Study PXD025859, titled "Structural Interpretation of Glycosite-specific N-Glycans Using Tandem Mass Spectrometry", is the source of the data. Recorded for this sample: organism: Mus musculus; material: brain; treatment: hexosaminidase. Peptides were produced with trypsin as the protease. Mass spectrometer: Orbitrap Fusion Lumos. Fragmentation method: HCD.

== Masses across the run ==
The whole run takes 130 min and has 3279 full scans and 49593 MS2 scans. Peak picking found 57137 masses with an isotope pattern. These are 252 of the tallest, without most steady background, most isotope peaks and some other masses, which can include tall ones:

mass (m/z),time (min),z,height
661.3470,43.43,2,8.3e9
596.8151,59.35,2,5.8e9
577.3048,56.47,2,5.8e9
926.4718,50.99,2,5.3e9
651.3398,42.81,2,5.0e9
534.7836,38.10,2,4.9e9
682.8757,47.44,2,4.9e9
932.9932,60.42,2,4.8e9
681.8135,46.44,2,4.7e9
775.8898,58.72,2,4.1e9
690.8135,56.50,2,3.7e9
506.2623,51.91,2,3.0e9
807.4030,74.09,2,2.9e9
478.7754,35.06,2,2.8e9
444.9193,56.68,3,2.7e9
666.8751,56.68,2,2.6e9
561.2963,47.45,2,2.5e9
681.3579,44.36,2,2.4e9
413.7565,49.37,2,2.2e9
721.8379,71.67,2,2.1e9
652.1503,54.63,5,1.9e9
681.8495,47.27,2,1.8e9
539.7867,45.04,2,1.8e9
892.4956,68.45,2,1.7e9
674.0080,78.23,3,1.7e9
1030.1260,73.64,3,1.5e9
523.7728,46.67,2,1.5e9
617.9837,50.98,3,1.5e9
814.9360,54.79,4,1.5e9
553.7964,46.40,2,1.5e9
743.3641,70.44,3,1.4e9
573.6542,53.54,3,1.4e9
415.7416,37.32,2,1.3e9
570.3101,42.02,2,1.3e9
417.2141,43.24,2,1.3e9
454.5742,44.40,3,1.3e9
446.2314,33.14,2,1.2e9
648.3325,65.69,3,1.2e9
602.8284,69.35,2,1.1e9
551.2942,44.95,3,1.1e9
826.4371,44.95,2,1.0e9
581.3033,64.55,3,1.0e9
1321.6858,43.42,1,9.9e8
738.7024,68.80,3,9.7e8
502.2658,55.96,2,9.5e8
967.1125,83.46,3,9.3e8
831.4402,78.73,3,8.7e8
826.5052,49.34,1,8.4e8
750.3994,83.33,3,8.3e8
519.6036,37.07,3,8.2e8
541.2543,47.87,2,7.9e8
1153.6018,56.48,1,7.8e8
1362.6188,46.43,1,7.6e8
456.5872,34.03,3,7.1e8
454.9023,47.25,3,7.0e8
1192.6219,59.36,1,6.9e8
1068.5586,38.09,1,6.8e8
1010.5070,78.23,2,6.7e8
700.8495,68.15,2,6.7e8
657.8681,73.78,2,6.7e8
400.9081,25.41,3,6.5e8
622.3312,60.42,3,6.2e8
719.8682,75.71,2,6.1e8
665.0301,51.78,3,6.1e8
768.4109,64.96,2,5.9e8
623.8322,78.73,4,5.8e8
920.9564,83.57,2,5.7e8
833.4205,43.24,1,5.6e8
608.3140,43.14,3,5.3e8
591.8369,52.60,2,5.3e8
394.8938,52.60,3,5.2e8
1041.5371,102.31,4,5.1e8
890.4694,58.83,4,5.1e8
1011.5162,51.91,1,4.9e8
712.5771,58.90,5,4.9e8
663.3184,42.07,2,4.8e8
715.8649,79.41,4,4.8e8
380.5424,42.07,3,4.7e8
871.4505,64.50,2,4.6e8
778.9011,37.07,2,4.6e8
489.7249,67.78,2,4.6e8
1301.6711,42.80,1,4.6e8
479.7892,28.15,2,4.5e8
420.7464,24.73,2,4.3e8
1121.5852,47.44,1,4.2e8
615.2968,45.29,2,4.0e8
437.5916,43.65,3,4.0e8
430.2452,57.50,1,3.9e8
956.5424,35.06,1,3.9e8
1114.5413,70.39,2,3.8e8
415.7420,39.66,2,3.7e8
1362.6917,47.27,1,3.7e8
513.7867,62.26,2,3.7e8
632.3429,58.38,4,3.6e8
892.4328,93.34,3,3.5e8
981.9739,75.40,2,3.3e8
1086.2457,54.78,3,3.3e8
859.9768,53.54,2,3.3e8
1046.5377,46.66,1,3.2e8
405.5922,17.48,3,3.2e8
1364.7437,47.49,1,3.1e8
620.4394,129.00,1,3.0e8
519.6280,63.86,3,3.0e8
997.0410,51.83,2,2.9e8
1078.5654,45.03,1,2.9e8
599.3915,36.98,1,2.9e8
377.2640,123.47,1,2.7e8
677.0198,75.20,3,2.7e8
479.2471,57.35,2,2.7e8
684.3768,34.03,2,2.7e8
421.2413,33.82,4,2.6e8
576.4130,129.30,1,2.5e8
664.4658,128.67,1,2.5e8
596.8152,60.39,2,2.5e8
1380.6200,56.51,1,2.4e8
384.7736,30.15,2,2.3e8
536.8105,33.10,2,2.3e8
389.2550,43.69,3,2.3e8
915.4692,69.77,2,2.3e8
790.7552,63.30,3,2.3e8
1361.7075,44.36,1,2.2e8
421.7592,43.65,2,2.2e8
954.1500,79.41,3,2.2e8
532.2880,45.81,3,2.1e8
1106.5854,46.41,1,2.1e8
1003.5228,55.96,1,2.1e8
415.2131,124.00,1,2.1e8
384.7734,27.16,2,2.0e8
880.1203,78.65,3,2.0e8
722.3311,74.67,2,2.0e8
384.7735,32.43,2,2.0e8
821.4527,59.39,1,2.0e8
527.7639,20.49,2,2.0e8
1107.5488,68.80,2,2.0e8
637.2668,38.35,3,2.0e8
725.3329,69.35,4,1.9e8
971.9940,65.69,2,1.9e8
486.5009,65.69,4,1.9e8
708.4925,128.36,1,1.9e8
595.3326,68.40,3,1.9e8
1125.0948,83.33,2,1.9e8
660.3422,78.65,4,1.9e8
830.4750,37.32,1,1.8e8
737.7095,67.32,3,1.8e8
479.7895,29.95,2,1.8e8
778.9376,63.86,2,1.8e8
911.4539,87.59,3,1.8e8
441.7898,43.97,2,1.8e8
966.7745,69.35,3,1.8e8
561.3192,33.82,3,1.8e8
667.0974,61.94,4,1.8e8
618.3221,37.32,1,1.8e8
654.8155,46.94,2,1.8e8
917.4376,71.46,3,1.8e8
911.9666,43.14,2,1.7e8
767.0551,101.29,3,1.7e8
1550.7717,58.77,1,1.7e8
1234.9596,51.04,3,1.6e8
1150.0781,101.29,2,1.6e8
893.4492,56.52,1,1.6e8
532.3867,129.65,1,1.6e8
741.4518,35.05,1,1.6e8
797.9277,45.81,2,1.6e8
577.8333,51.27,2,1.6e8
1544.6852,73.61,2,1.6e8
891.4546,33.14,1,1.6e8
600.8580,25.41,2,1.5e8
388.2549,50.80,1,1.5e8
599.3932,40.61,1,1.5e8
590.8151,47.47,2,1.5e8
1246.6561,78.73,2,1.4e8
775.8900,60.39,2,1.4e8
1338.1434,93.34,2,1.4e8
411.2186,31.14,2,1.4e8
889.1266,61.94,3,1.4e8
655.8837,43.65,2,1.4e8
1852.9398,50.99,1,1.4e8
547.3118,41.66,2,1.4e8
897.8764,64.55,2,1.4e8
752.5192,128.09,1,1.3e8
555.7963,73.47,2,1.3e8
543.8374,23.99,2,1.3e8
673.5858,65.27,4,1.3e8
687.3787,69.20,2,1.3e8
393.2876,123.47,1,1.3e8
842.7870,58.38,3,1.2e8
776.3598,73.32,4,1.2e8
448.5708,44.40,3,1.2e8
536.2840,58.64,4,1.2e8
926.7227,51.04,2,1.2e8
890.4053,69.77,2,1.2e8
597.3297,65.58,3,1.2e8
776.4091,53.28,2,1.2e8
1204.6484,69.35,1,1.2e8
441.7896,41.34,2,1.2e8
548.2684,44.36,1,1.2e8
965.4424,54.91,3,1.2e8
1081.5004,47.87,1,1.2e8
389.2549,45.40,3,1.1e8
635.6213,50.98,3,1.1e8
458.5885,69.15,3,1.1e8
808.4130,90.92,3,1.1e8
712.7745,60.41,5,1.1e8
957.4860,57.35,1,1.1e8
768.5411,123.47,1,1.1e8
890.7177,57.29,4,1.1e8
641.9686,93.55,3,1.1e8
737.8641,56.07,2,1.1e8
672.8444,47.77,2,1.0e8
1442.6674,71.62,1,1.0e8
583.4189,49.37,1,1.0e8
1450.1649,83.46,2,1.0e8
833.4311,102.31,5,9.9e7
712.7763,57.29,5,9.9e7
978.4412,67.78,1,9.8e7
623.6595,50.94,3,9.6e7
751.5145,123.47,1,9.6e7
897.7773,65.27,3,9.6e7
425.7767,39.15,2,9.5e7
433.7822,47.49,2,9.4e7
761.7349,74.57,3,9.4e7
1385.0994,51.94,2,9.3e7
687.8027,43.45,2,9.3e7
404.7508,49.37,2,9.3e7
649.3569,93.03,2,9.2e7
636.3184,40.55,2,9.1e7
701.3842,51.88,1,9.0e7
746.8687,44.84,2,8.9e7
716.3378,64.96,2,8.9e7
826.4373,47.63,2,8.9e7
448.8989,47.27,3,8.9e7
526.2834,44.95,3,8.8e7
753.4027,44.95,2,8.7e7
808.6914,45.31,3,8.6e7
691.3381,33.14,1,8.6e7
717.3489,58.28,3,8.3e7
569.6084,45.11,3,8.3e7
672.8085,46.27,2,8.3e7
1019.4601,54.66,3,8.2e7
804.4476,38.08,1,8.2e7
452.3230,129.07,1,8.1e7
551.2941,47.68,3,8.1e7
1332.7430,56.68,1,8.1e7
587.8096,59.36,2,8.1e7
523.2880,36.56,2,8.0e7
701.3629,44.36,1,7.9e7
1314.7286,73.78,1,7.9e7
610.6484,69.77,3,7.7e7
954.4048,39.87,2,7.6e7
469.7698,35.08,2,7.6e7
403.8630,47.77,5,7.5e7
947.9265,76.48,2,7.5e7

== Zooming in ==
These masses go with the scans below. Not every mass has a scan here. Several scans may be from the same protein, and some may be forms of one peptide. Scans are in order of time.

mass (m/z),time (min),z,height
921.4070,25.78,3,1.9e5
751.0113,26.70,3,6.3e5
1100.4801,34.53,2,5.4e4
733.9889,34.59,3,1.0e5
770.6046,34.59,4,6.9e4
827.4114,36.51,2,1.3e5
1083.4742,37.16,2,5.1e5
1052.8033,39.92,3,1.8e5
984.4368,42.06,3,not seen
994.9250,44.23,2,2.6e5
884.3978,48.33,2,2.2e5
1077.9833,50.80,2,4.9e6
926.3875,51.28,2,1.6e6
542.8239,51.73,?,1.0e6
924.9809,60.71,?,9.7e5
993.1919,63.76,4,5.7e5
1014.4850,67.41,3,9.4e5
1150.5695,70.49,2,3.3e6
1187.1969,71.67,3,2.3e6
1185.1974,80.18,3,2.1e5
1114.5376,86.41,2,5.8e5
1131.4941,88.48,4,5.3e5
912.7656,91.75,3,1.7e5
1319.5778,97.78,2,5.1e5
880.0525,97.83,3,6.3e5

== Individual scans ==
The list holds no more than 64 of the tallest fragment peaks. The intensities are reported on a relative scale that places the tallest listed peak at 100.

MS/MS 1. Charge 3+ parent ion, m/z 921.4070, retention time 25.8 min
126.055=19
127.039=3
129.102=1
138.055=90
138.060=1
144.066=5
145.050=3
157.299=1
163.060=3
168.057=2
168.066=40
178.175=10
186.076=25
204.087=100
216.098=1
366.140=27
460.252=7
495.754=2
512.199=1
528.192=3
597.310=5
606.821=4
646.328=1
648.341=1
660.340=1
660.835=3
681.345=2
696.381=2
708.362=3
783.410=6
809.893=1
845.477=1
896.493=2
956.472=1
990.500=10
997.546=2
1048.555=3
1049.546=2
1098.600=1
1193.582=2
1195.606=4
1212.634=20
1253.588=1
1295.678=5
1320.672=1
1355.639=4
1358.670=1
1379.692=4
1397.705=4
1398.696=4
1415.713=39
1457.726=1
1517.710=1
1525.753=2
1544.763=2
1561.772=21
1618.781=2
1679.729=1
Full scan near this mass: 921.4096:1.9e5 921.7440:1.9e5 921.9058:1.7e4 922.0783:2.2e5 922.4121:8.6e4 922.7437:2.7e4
Likeliest peptide: NTTISVHPSTR with an N-glycan of about 1550 Da, composition not settled 90%
Marked peaks: 204.09 is HexNAc oxonium; 138.06 is HexNAc fragment oxonium; 168.07 is HexNAc-2H2O oxonium; 1415.71 is Y1; 366.14 is HexHexNAc oxonium; 186.08 is HexNAc-H2O oxonium; 1561.77 is Y1+Fuc; 1212.63 is Y0; 460.25 is y(4); 783.41 is y(7); 597.31 is y(5); 144.07 is HexNAc fragment oxonium; 606.82 is Y0²⁺; 708.36 is Y1²⁺; 528.19 is Hex2HexNAc oxonium; 896.49 is y(8); 1618.78 is Y2; 997.55 is y(9); 696.38 is y(6); 1098.60 is y(10); 512.20 is HexHexNAcFuc oxonium; 809.89 is Y2²⁺; 216.10 is b(2)

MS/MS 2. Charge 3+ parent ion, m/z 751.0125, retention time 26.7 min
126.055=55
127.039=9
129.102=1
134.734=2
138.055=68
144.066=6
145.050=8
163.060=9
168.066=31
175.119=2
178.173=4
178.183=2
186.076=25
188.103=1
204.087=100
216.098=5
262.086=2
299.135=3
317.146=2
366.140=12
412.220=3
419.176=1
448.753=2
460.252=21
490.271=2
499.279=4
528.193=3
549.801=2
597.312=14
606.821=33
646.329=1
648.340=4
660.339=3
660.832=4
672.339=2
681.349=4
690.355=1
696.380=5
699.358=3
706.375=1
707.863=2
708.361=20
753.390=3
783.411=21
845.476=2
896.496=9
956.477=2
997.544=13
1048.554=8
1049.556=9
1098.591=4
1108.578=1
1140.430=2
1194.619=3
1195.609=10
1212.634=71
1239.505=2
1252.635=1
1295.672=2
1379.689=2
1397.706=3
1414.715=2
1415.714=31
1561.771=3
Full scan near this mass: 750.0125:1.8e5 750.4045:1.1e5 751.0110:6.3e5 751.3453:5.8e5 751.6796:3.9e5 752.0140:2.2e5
Likeliest peptide: N[Glycan:HexNAc2Hex3Fuc1]TTISVHPSTR 90%
Marked peaks: 204.09 is HexNAc oxonium; 1212.63 is Y0; 138.06 is HexNAc fragment oxonium; 606.82 is Y0²⁺; 168.07 is HexNAc-2H2O oxonium; 1415.71 is Y1; 186.08 is HexNAc-H2O oxonium; 460.25 is y(4); 783.41 is y(7); 708.36 is Y1²⁺; 597.31 is y(5); 997.54 is y(9); 366.14 is HexHexNAc oxonium; 896.50 is y(8); 144.07 is HexNAc fragment oxonium; 216.10 is b(2); 696.38 is y(6); 1098.59 is y(10); 499.28 is y(9)²⁺; 299.14 is b(3)-H2O; 753.39 is b(7); 412.22 is b(4)-H2O; 528.19 is Hex2HexNAc oxonium; 1561.77 is Y1+Fuc; 175.12 is y(1); 549.80 is y(10)²⁺; 317.15 is b(3); 448.75 is y(8)²⁺; 490.27 is y(9)-H2O²⁺; 188.10 is a(2)

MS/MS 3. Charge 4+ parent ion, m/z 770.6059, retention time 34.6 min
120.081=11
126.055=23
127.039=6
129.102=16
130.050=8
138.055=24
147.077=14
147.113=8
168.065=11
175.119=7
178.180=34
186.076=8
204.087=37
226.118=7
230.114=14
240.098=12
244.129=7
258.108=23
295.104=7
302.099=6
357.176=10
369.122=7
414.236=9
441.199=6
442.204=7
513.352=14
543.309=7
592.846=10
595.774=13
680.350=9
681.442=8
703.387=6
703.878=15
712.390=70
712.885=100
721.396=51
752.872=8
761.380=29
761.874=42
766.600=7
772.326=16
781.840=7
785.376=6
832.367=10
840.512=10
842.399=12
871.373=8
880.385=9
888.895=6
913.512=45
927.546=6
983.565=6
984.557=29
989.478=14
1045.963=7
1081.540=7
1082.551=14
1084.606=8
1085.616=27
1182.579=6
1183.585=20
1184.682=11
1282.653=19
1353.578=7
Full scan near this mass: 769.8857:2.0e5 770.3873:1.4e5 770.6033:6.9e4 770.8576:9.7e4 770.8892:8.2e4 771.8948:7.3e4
Likeliest peptide: KDAVQQDGFNSLNTAHTTENHGTGNHSAQ 90%
Marked peaks: 147.08 is y(1); 595.77 is b(11)²⁺; 842.40 is b(8); 120.08 is imm(F); 414.24 is b(4); 130.05 is y(1)-NH3; 244.13 is b(2); 226.12 is b(2)-H2O; 442.20 is y(4); 1045.96 is y(20)²⁺; 1353.58 is y(13); 785.38 is b(7)

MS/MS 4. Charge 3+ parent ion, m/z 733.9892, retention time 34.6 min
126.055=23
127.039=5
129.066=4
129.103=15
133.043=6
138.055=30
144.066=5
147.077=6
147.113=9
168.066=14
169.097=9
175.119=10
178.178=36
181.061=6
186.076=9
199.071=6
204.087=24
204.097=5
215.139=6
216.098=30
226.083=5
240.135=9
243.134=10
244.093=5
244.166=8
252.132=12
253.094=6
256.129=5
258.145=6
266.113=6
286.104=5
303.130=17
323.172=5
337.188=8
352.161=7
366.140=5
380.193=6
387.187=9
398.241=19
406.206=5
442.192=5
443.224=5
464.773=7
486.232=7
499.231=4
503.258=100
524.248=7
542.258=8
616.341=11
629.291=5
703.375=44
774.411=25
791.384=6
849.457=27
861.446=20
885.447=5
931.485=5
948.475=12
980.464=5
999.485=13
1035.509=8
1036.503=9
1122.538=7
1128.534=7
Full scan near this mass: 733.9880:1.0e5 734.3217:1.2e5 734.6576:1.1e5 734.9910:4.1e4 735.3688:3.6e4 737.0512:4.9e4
Likeliest peptide: SQSPAASDC[Carbamidomethyl]SSSSSSASLPSSGR 99%
Marked peaks: 503.26 is y(5); 703.38 is y(7); 216.10 is b(2); 774.41 is y(8); 861.45 is y(9); 303.13 is b(3); 948.48 is y(10); 252.13 is y(5)²⁺; 616.34 is y(6); 175.12 is y(1); 169.10 is int. PA; 240.14 is int. PAA; 1036.50 is y(11) isotope; 1035.51 is y(11); 542.26 is b(6); 486.23 is y(5)-NH3; 524.25 is b(6)-H2O; 1122.54 is y(12); 199.07 is b(2)-NH3; 133.04 is imm(C(cam)); 256.13 is int. SPA; 406.21 is y(4); 286.10 is b(3)-NH3; 442.19 is int. PAASD; 629.29 is b(7)

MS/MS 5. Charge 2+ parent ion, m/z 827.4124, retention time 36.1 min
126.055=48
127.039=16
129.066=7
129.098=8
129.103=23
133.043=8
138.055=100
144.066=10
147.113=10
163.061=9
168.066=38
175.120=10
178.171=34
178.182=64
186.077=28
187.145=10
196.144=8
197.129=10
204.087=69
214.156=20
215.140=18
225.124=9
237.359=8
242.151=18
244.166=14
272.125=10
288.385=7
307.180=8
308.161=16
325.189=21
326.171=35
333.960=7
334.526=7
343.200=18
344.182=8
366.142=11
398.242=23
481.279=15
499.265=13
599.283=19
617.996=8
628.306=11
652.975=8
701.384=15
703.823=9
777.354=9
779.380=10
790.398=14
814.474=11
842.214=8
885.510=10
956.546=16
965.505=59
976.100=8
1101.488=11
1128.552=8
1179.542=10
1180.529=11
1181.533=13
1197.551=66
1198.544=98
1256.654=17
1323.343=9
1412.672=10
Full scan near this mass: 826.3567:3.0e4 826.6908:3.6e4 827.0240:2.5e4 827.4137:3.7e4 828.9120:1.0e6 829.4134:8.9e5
Likeliest peptide: QITIPSQEQ[Deamidated]EHSQK 40%; or QITIPSQ[Deamidated]EQEHSQK 40%; or QITIPSQEQEHSQK selected as M+1 10%
Marked peaks, assuming the first: 1198.54 is y(10); 326.17 is b(3)-NH3; 129.10 is y(1)-H2O; 325.19 is b(3)-H2O; 214.16 is a(2); 242.15 is b(2); 343.20 is b(3); 499.27 is y(4); 1181.53 is y(10)-H2O isotope; 1180.53 is y(10)-H2O; 628.31 is y(5); 1101.49 is y(9); 147.11 is y(1); 1412.67 is y(12); 225.12 is b(2)-NH3

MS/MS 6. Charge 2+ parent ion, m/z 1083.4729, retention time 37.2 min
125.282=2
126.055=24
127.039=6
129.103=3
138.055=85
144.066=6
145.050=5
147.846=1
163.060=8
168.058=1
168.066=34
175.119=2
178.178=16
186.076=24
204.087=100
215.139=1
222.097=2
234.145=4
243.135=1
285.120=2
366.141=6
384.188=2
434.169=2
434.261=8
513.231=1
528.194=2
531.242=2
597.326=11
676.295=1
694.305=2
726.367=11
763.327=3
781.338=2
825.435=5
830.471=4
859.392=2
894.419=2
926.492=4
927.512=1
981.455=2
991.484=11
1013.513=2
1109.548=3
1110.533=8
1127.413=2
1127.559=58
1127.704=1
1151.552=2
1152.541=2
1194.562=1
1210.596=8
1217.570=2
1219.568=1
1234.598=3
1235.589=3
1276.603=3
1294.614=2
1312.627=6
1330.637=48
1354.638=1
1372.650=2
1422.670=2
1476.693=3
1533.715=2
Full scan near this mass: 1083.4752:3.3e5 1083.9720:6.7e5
Likeliest peptide: N[Glycan:HexNAc2Hex3Fuc1]STVEYSLSK 90%
Marked peaks: 204.09 is HexNAc oxonium; 138.06 is HexNAc fragment oxonium; 1127.56 is Y0; 1330.64 is Y1; 168.07 is HexNAc-2H2O oxonium; 186.08 is HexNAc-H2O oxonium; 726.37 is y(6); 597.33 is y(5); 434.26 is y(4); 366.14 is HexHexNAc oxonium; 144.07 is HexNAc fragment oxonium; 825.44 is y(7); 926.49 is y(8); 234.15 is y(2); 1476.69 is Y1+Fuc; 763.33 is b(7)-H2O; 129.10 is y(1)-H2O; 531.24 is b(5); 384.19 is b(4)-H2O; 781.34 is b(7); 1013.51 is y(9); 1533.72 is Y2; 694.31 is b(6); 285.12 is b(3)-H2O; 894.42 is b(8); 528.19 is Hex2HexNAc oxonium; 981.46 is b(9); 513.23 is b(5)-H2O; 676.30 is b(6)-H2O

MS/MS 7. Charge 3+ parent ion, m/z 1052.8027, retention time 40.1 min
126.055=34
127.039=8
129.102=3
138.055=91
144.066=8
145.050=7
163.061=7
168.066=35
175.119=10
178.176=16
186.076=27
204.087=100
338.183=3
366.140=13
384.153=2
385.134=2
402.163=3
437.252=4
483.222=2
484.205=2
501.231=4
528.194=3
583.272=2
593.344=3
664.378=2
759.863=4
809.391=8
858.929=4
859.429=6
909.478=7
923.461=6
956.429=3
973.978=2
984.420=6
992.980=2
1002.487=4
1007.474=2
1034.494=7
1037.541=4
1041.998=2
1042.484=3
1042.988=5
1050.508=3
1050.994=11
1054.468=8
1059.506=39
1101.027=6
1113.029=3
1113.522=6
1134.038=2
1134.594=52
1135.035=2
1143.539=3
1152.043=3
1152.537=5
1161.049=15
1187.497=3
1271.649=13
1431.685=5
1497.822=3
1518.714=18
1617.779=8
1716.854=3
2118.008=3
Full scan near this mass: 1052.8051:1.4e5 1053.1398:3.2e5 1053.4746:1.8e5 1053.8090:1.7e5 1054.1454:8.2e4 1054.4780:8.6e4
Likeliest peptide: NGTEVVSC[Carbamidomethyl]HPQGSTAGVVYR carrying about 1038 Da of N-glycan of unsettled composition 90%
Marked peaks: 204.09 is HexNAc oxonium; 138.06 is HexNAc fragment oxonium; 1134.59 is y(11); 1059.51 is Y0²⁺; 168.07 is HexNAc-2H2O oxonium; 186.08 is HexNAc-H2O oxonium; 1518.71 is y(14); 1161.05 is Y1²⁺; 366.14 is HexHexNAc oxonium; 1271.65 is y(12); 175.12 is y(1); 1617.78 is y(15); 144.07 is HexNAc fragment oxonium; 809.39 is y(15)²⁺; 909.48 is y(9); 984.42 is b(9); 859.43 is y(16)²⁺ isotope; 1431.69 is y(13); 759.86 is y(14)²⁺; 437.25 is y(3); 1037.54 is y(10); 858.93 is y(16)²⁺; 501.23 is b(5); 1002.49 is y(19)²⁺; 338.18 is y(2); 2118.01 is Y0; 956.43 is a(9); 593.34 is y(5); 1716.85 is y(16); 528.19 is Hex2HexNAc oxonium; 402.16 is b(4); 583.27 is b(6)-NH3; 384.15 is b(4)-H2O; 484.21 is b(5)-NH3; 664.38 is y(6); 385.13 is b(4)-NH3; 483.22 is b(5)-H2O; 973.98 is y(18)²⁺

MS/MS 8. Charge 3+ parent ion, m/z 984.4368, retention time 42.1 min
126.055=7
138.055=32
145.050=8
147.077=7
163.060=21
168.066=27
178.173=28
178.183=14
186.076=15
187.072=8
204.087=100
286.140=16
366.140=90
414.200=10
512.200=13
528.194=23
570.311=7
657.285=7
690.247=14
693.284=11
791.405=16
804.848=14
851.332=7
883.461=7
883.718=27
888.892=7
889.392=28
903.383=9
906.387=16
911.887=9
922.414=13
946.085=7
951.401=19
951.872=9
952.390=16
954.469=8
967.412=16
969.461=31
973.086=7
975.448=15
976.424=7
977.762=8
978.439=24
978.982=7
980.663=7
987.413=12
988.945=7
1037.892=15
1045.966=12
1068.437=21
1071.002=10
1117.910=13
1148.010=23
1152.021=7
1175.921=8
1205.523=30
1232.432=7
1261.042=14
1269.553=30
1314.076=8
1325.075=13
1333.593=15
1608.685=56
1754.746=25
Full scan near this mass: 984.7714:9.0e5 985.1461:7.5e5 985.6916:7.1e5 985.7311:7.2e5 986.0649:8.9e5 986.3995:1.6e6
Relative to scan 3, this peptide measures about 128.11 Da lighter. The peaks in common include that scan's y(1) and y(20)²⁺. Shifted by that mass: that scan's b(7) to 657.29 (b(6) here).
Likeliest peptide: DAVQQDGFNSLNTAHTTENHGTGNHSAQ 90%
Marked peaks: 1205.52 is y(23)²⁺; 1269.55 is y(24)²⁺; 889.39 is y(25)³⁺; 978.44 is prec-H2O³⁺; 1148.01 is y(22)²⁺; 286.14 is b(3); 1333.59 is y(25)²⁺; 1261.04 is y(24)-NH3²⁺; 922.41 is y(26)³⁺; 1325.08 is y(25)-NH3²⁺; 1045.97 is y(20)²⁺; 414.20 is b(4); 187.07 is b(2); 147.08 is y(1); 657.29 is b(6); 988.95 is y(19)²⁺; 888.89 is y(17)²⁺

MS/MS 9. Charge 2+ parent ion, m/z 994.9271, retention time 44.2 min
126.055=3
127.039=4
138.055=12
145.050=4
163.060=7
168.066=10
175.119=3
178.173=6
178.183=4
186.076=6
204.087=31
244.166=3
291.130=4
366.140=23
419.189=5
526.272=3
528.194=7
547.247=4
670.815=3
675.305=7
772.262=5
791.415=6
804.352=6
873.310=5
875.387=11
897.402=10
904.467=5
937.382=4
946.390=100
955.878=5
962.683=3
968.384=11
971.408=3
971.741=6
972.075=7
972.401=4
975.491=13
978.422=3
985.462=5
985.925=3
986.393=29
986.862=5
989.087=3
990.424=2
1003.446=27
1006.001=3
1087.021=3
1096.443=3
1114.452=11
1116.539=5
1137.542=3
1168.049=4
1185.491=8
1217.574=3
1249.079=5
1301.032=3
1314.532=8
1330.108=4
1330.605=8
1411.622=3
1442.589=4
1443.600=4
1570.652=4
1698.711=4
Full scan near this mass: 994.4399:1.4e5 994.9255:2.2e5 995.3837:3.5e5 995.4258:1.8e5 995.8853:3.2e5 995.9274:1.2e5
Likeliest peptide: GPEEDDETIQAEQQQGQS 99%
Marked peaks: 986.39 is b(9); 1003.45 is y(9); 875.39 is y(8); 968.38 is b(9)-H2O; 1114.45 is b(10); 1314.53 is b(12); 1185.49 is b(11); 528.19 is b(5); 675.31 is y(6); 804.35 is y(7); 873.31 is b(8); 419.19 is y(4); 772.26 is b(7); 1116.54 is y(10); 1443.60 is b(13) isotope; 1698.71 is b(15); 1570.65 is b(14); 1442.59 is b(13); 547.25 is y(5); 291.13 is y(3); 1217.57 is y(11); 1096.44 is b(10)-H2O

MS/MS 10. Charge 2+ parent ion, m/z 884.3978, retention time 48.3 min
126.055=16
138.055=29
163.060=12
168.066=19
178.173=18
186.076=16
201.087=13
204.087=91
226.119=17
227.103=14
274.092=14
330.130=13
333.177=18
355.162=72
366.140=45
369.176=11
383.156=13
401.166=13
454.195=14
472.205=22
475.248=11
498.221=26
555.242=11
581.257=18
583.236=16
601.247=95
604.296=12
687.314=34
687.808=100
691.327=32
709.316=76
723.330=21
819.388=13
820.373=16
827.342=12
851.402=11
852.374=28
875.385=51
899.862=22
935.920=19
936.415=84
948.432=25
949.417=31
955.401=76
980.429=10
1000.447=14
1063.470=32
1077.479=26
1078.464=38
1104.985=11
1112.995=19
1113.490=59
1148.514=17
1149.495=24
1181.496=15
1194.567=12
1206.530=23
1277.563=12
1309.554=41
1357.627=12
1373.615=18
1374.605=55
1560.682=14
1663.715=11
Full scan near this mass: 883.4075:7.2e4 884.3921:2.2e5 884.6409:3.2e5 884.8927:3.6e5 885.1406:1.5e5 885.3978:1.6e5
Likeliest peptide: GDHTYAEC[Carbamidomethyl]C[Carbamidomethyl]LTVVSR 60%
Marked peaks: 875.39 is prec-H2O²⁺; 1194.57 is y(10); 1357.63 is y(11)

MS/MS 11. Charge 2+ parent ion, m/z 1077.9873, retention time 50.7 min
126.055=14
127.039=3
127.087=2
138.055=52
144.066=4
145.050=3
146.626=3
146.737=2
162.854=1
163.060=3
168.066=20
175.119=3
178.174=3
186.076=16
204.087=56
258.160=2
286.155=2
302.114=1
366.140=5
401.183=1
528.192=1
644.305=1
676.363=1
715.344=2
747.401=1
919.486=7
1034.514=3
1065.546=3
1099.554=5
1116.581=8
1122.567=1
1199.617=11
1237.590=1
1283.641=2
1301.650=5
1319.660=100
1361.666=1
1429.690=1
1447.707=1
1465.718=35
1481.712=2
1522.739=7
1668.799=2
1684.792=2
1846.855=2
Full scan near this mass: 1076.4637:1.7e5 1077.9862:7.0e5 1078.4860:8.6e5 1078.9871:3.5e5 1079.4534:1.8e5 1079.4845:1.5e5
Likeliest peptide: VWDTAAALN[Glycan:HexNAc2Hex3Fuc1]R 90%
Marked peaks: 1319.66 is Y1; 204.09 is HexNAc oxonium; 138.06 is HexNAc fragment oxonium; 1465.72 is Y1+Fuc; 168.07 is HexNAc-2H2O oxonium; 186.08 is HexNAc-H2O oxonium; 1116.58 is Y0; 1522.74 is Y2; 366.14 is HexHexNAc oxonium; 144.07 is HexNAc fragment oxonium; 175.12 is y(1); 1668.80 is Y2+Fuc; 286.16 is b(2); 258.16 is a(2); 1684.79 is Y3; 1846.86 is Y4; 715.34 is b(7); 401.18 is b(3); 644.31 is b(6); 302.11 is int. WD; 528.19 is Hex2HexNAc oxonium

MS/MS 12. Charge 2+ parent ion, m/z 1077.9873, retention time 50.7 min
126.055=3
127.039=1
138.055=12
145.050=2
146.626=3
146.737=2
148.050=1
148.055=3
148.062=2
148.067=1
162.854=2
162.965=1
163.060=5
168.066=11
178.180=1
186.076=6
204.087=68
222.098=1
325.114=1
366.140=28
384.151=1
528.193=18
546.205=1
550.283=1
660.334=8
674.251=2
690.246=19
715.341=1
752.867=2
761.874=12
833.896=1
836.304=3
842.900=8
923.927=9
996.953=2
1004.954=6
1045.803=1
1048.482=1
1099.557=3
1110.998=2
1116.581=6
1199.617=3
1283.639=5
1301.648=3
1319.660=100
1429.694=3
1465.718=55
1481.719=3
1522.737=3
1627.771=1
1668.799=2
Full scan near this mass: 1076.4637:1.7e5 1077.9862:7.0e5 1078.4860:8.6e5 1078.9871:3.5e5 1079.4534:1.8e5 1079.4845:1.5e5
Likeliest peptide: no confident match

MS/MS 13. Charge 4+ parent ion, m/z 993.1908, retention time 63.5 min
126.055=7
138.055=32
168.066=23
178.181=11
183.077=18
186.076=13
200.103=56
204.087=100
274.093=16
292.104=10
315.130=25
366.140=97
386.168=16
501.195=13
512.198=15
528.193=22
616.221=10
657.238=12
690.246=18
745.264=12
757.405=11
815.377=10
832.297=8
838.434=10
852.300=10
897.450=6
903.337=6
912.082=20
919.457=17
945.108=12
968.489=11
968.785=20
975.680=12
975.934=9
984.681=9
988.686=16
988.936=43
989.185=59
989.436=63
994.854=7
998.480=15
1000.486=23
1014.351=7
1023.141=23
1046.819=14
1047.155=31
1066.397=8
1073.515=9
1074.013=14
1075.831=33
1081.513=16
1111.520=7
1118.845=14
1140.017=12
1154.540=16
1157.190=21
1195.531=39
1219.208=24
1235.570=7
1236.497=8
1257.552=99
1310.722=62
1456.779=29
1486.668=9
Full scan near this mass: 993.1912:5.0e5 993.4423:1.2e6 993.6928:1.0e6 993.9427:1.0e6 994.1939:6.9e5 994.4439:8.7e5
Likeliest peptide: AQDADDESAYAVQYRPEAEEYTEQAEAEHVEAAQR 90%
Marked peaks: 1257.55 is y(33)³⁺; 989.44 is prec-NH3⁴⁺ 2nd isotope; 989.19 is prec-NH3⁴⁺ isotope; 200.10 is b(2); 988.94 is prec-NH3⁴⁺; 1195.53 is y(31)³⁺; 1075.83 is y(28)³⁺; 1047.16 is y(27)³⁺ isotope; 315.13 is b(3); 1219.21 is y(32)³⁺; 1023.14 is y(26)³⁺; 1157.19 is y(30)³⁺; 912.08 is y(23)³⁺; 968.79 is y(25)³⁺; 183.08 is b(2)-NH3; 386.17 is b(4); 988.69 is prec-H2O⁴⁺; 1118.85 is y(29)³⁺; 1046.82 is y(27)³⁺; 501.20 is b(5); 745.26 is b(7); 945.11 is y(24)³⁺; 616.22 is b(6); 832.30 is b(8); 1066.40 is b(10); 1236.50 is b(12); 903.34 is b(9)

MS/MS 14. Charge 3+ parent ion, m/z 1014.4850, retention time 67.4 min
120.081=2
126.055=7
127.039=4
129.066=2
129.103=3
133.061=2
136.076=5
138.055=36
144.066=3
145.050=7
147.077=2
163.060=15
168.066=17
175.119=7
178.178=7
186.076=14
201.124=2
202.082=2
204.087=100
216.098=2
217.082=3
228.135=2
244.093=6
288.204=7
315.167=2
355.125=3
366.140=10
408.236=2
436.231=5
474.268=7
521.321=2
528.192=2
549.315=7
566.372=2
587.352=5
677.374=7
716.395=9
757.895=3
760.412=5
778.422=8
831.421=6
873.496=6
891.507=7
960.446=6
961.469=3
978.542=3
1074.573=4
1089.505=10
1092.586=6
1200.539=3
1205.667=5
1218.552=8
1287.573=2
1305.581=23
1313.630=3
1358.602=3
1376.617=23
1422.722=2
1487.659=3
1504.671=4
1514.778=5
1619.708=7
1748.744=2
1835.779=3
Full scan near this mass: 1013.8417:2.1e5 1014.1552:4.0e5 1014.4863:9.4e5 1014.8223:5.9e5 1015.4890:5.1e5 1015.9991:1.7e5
Likeliest peptide: AVQHLQTISNLSEN[Deamidated]QASEEEDELGELR selected as M+1 90%
Marked peaks: 1305.58 is y(11); 1376.62 is y(12); 1089.51 is y(9); 716.40 is y(6); 1218.55 is y(10); 778.42 is b(7); 474.27 is y(4); 288.20 is y(2); 549.32 is b(5); 891.51 is b(8); 175.12 is y(1); 677.37 is b(6); 1619.71 is y(14); 873.50 is b(8)-H2O; 831.42 is y(7); 244.09 is int. N[Deamidated]Q; 1092.59 is b(10); 587.35 is y(5); 436.23 is b(4); 760.41 is b(7)-H2O; 1205.67 is b(11); 1504.67 is y(13); 1074.57 is b(10)-H2O; 217.08 is int. SE; 1200.54 is y(10)-H2O; 978.54 is b(9); 1835.78 is y(16); 1358.60 is y(12)-H2O; 1487.66 is y(13)-NH3; 1748.74 is y(15); 216.10 is int. N[Deamidated]Q-CO; 202.08 is int. SN; 521.32 is a(5); 201.12 is int. IS; 228.14 is int. VQ; 315.17 is int. ISN; 408.24 is a(4); 1287.57 is y(11)-H2O

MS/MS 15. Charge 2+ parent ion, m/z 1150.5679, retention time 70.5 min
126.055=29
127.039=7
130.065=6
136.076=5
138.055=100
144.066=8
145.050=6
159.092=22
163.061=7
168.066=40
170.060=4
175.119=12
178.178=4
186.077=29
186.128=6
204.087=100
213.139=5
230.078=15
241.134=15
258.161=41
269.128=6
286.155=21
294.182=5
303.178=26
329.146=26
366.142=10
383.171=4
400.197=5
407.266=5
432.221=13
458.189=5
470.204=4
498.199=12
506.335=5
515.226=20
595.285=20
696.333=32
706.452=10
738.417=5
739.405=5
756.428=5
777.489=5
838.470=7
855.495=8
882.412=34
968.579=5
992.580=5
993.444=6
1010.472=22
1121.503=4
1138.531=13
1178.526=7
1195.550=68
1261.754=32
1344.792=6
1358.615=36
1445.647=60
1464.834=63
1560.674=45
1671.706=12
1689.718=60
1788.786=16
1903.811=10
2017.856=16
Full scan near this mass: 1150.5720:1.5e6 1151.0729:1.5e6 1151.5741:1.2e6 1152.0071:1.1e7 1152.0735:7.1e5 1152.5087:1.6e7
Likeliest peptide: LGVTN[Glycan:HexNAc2Hex3Fuc1]ASLVLFK 90%
Marked peaks: 138.06 is HexNAc fragment oxonium; 204.09 is HexNAc oxonium; 1464.83 is Y1; 168.07 is HexNAc-2H2O oxonium; 1261.75 is Y0; 186.08 is HexNAc-H2O oxonium; 366.14 is HexHexNAc oxonium; 706.45 is y(6); 855.50 is b(9); 144.07 is HexNAc fragment oxonium; 838.47 is b(9)-NH3; 294.18 is y(2); 756.43 is b(8); 407.27 is y(3); 968.58 is b(10); 777.49 is y(7); 506.34 is y(4); 739.41 is b(8)-NH3; 992.58 is y(9); 738.42 is b(8)-H2O

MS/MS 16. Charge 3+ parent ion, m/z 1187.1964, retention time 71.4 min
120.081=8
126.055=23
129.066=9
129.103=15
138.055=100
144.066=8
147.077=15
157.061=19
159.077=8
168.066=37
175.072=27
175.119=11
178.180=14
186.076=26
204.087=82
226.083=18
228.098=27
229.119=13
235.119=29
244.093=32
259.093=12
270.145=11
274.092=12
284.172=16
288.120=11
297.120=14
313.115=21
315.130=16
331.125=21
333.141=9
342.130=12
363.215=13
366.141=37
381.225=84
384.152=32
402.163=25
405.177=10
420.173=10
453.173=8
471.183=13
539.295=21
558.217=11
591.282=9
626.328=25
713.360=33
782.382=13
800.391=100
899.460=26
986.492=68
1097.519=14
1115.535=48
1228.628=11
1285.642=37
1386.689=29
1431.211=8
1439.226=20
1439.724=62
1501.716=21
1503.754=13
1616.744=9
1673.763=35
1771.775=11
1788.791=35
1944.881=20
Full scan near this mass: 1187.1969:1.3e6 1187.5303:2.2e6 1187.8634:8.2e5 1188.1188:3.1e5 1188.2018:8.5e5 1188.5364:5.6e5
Likeliest peptide: SSSSASSFTSVVEETEGVDGDDTGLESVSSSGTPHK 99%
Marked peaks: 800.39 is y(8); 381.23 is y(3); 986.49 is y(10); 1115.54 is y(11); 1285.64 is y(13); 1788.79 is y(18); 1673.76 is y(17); 713.36 is y(7); 244.09 is b(3)-H2O; 235.12 is int. PH; 1386.69 is y(14); 175.07 is b(2); 899.46 is y(9); 626.33 is y(6); 402.16 is b(5)-H2O; 1501.72 is y(15); 331.13 is b(4)-H2O; 539.30 is y(5); 1944.88 is y(20); 157.06 is b(2)-H2O; 284.17 is y(2); 129.10 is y(1)-H2O; 147.08 is a(2); 1097.52 is y(11)-H2O; 363.22 is y(3)-H2O; 229.12 is int. VE; 782.38 is y(8)-H2O; 259.09 is int. EE; 288.12 is int. TEG; 1228.63 is y(12); 1771.78 is b(18); 420.17 is b(5); 1616.74 is y(16); 333.14 is int. SSSA; 120.08 is imm(F); 159.08 is int. SA

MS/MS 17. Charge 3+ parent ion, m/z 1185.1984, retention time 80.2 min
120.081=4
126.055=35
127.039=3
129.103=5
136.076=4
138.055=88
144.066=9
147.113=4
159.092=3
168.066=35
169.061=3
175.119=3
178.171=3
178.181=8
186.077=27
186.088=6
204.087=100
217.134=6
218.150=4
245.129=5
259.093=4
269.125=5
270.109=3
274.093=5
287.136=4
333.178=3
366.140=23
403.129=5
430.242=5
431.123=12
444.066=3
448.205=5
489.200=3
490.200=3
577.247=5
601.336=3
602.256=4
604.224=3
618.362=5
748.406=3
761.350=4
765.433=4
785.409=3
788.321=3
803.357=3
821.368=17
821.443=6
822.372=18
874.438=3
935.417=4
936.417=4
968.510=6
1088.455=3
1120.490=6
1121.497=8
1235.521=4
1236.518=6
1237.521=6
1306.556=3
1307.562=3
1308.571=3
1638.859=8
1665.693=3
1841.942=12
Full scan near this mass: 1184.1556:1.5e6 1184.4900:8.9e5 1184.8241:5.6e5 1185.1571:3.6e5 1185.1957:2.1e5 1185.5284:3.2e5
Likeliest peptide: MTQESALIFPFLNK, glycosylated (about 1915 Da of glycan, composition uncertain) 90%
Marked peaks: 204.09 is HexNAc oxonium; 138.06 is HexNAc fragment oxonium; 168.07 is HexNAc-2H2O oxonium; 186.08 is HexNAc-H2O oxonium; 366.14 is HexHexNAc oxonium; 1841.94 is Y1; 144.07 is HexNAc fragment oxonium; 1638.86 is Y0; 217.13 is int. FP-CO; 129.10 is y(1)-H2O; 618.36 is y(5); 245.13 is int. FP; 120.08 is imm(F); 761.35 is b(7); 765.43 is y(6); 147.11 is y(1); 748.41 is y(6)-NH3; 490.20 is b(4); 601.34 is y(5)-NH3; 874.44 is b(8)

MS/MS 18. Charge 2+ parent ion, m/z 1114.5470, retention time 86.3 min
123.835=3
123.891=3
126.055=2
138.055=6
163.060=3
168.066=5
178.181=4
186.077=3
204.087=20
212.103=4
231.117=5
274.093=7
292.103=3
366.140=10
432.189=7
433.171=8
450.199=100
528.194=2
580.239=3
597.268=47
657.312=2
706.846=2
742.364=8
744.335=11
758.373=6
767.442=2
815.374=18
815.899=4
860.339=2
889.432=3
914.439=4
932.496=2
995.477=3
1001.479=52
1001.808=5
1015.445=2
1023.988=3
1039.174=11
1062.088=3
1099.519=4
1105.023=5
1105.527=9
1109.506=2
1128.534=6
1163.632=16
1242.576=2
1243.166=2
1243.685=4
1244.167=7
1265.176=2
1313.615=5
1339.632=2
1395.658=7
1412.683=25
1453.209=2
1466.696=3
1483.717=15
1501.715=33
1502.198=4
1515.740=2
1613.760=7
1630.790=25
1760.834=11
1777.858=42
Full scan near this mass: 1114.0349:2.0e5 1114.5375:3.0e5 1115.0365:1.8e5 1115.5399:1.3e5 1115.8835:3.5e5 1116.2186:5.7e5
Likeliest peptide: none found

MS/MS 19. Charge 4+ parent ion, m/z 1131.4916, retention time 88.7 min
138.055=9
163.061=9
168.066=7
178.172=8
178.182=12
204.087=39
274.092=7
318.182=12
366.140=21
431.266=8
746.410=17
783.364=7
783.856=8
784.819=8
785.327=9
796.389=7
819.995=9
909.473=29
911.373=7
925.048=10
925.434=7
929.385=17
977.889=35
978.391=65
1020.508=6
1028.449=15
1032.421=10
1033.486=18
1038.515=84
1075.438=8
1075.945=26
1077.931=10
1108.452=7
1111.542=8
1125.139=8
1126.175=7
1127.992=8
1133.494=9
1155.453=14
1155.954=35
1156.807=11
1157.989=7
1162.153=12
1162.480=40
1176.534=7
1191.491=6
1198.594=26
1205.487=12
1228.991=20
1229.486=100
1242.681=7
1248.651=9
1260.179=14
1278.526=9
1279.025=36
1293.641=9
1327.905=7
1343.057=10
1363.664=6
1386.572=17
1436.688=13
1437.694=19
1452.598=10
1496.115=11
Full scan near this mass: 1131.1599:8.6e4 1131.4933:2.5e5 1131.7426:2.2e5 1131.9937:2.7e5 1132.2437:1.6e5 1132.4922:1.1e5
Likeliest peptide: FVAISDLYEPIDDGSESQVFC[Carbamidomethyl]SC[Carbamidomethyl]SYDATTHFETTC[Carbamidomethyl]N[Deamidated]DIK 55%
Marked peaks: 1229.49 is y(20)²⁺; 1038.52 is b(9); 1162.48 is y(30)³⁺; 1279.03 is y(21)²⁺; 1155.95 is y(19)²⁺; 909.47 is b(8); 1075.95 is y(18)²⁺; 746.41 is b(7); 1386.57 is y(23)²⁺; 1205.49 is y(31)³⁺; 318.18 is b(3); 1032.42 is y(17)²⁺; 1343.06 is y(22)²⁺; 1248.65 is b(11); 820.00 is y(20)³⁺; 431.27 is b(4); 1020.51 is b(9)-H2O; 1363.66 is b(12)

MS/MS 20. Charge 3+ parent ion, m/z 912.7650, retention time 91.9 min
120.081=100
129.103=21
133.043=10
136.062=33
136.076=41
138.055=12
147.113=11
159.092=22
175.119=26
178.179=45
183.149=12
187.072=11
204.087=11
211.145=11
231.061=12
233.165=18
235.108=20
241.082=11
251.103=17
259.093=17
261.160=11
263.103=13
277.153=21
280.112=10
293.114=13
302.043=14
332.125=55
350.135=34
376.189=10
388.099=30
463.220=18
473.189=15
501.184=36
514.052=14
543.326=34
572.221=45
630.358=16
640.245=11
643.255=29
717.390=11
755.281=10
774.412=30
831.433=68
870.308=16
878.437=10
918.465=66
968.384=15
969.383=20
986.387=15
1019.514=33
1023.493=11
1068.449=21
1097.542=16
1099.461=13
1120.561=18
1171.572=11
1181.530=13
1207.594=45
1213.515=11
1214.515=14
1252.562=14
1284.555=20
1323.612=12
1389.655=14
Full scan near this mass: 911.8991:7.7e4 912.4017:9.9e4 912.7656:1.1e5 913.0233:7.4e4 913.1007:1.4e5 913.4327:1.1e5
Likeliest peptide: DSFLYSTWLDDSVSTTSGGSSPGLTR 90%
Marked peaks: 120.08 is imm(F); 831.43 is y(9); 918.47 is y(10); 332.13 is b(3)-H2O; 1207.59 is y(13); 136.08 is imm(Y); 543.33 is y(5); 350.14 is b(3); 1019.51 is y(11); 774.41 is y(8); 175.12 is y(1); 159.09 is imm(W); 277.15 is int. LY; 235.11 is int. SF; 1120.56 is y(12); 233.17 is int. FL-CO; 463.22 is b(4); 251.10 is int. YS; 630.36 is y(6); 231.06 is int. DD; 717.39 is y(7); 261.16 is int. FL

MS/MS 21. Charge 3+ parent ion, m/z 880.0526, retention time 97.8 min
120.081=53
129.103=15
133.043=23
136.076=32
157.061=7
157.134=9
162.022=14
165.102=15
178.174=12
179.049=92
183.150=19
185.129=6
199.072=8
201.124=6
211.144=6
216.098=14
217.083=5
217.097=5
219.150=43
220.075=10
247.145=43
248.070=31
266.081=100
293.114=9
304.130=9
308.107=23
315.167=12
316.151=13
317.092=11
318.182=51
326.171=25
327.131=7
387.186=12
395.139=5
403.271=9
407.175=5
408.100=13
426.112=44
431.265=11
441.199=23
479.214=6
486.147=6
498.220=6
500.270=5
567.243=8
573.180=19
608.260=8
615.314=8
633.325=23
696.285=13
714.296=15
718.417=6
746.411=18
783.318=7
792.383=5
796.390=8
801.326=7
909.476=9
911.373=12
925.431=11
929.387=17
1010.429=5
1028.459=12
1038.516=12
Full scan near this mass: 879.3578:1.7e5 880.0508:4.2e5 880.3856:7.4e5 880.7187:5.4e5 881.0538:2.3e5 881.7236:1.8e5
Likeliest peptide: FVAISDLYEPIDDGSESQVFC[Carbamidomethyl]SC[Carbamidomethyl] 99%
Marked peaks: 266.08 is y(2); 179.05 is y(1); 120.08 is imm(F); 318.18 is b(3); 426.11 is y(3); 219.15 is a(2); 247.15 is b(2); 136.08 is imm(Y); 248.07 is y(2)-H2O; 326.17 is int. PID; 633.33 is b(6); 308.11 is int. FC[Carbamidomethyl]; 133.04 is imm(C(cam)); 441.20 is int. PIDD; 573.18 is y(4); 183.15 is int. PI-CO; 746.41 is b(7); 216.10 is int. SQ; 316.15 is int. ISD; 408.10 is y(3)-H2O; 1038.52 is b(9); 315.17 is int. SQV; 387.19 is int. AISD; 431.27 is b(4); 293.11 is int. YE; 157.13 is int. AI-CO; 909.48 is b(8); 403.27 is a(4); 615.31 is b(6)-H2O; 199.07 is int. SE-H2O; 211.14 is int. PI; 498.22 is int. PIDDG; 718.42 is a(7); 201.12 is int. IS; 479.21 is int. SDLY; 185.13 is int. AI; 395.14 is int. FC[Carbamidomethyl]S; 407.18 is int. VFC[Carbamidomethyl]; 217.08 is int. SE

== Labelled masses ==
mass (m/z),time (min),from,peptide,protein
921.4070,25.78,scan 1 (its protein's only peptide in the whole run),"NTTISVHPSTR, glycosylated (about 1550 Da of glycan, composition uncertain)",Vcam1 (rests on one peptide)
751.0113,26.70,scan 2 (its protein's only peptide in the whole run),N[Glycan:HexNAc2Hex3Fuc1]TTISVHPSTR,Vcam1 (rests on one peptide)
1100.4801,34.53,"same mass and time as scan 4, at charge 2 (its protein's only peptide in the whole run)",SQSPAASDC[Carbamidomethyl]SSSSSSASLPSSGR,Bag3 (rests on one peptide)
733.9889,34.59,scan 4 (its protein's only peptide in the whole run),SQSPAASDC[Carbamidomethyl]SSSSSSASLPSSGR,Bag3 (rests on one peptide)
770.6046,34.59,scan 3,KDAVQQDGFNSLNTAHTTENHGTGNHSAQ,Ppp3cb
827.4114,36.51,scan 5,QITIPSQEQ[Deamidated]EHSQK (modification uncertain),SEMG1
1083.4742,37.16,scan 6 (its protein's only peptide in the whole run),N[Glycan:HexNAc2Hex3Fuc1]STVEYSLSK,Sorl1 (rests on one peptide)
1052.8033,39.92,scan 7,"NGTEVVSC[Carbamidomethyl]HPQGSTAGVVYR with an N-glycan of about 1038 Da, composition not settled",Plxnc1
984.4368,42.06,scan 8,DAVQQDGFNSLNTAHTTENHGTGNHSAQ,Ppp3cb
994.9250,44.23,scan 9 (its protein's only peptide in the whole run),GPEEDDETIQAEQQQGQS,Ecsit (rests on one peptide)
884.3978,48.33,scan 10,GDHTYAEC[Carbamidomethyl]C[Carbamidomethyl]LTVVSR (uncertain),"Pitpnm1, if the peptide is right"
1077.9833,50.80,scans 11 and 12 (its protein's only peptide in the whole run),VWDTAAALN[Glycan:HexNAc2Hex3Fuc1]R,Ttyh3 (rests on one peptide)
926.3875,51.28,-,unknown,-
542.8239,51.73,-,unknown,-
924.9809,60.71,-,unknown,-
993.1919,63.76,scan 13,AQDADDESAYAVQYRPEAEEYTEQAEAEHVEAAQR,Apba1
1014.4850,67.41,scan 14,AVQHLQTISNLSEN[Deamidated]QASEEEDELGELR selected as M+1,Ppp1r1b
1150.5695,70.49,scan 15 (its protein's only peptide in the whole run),LGVTN[Glycan:HexNAc2Hex3Fuc1]ASLVLFK,Lsamp (rests on one peptide)
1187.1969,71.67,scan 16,SSSSASSFTSVVEETEGVDGDDTGLESVSSSGTPHK,Rap1gap
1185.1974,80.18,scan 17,"MTQESALIFPFLNK, glycosylated (about 1915 Da of glycan, composition uncertain)",Cadm3
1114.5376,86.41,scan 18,unknown,-
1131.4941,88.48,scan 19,FVAISDLYEPIDDGSESQVFC[Carbamidomethyl]SC[Carbamidomethyl]SYDATTHFETTC[Carbamidomethyl]N[Deamidated]DIK (uncertain),"Gdi1, if the peptide is right"
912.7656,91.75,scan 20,DSFLYSTWLDDSVSTTSGGSSPGLTR,Rap1gap
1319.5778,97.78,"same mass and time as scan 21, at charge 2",FVAISDLYEPIDDGSESQVFC[Carbamidomethyl]SC[Carbamidomethyl],Gdi1
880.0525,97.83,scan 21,FVAISDLYEPIDDGSESQVFC[Carbamidomethyl]SC[Carbamidomethyl],Gdi1

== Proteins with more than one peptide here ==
- Scans 3 and 8: 2 peptides of Serine/threonine-protein phosphatase 2B catalytic subunit beta isoform (Ppp3cb, P48453). These scans cover residues 497-525 of its 525 residues.
- Scans 16 and 20: 2 peptides of Rap1 GTPase-activating protein 1 (Rap1gap, A2ALS5). These scans cover residues 568-603 and 605-630 of its 663 residues.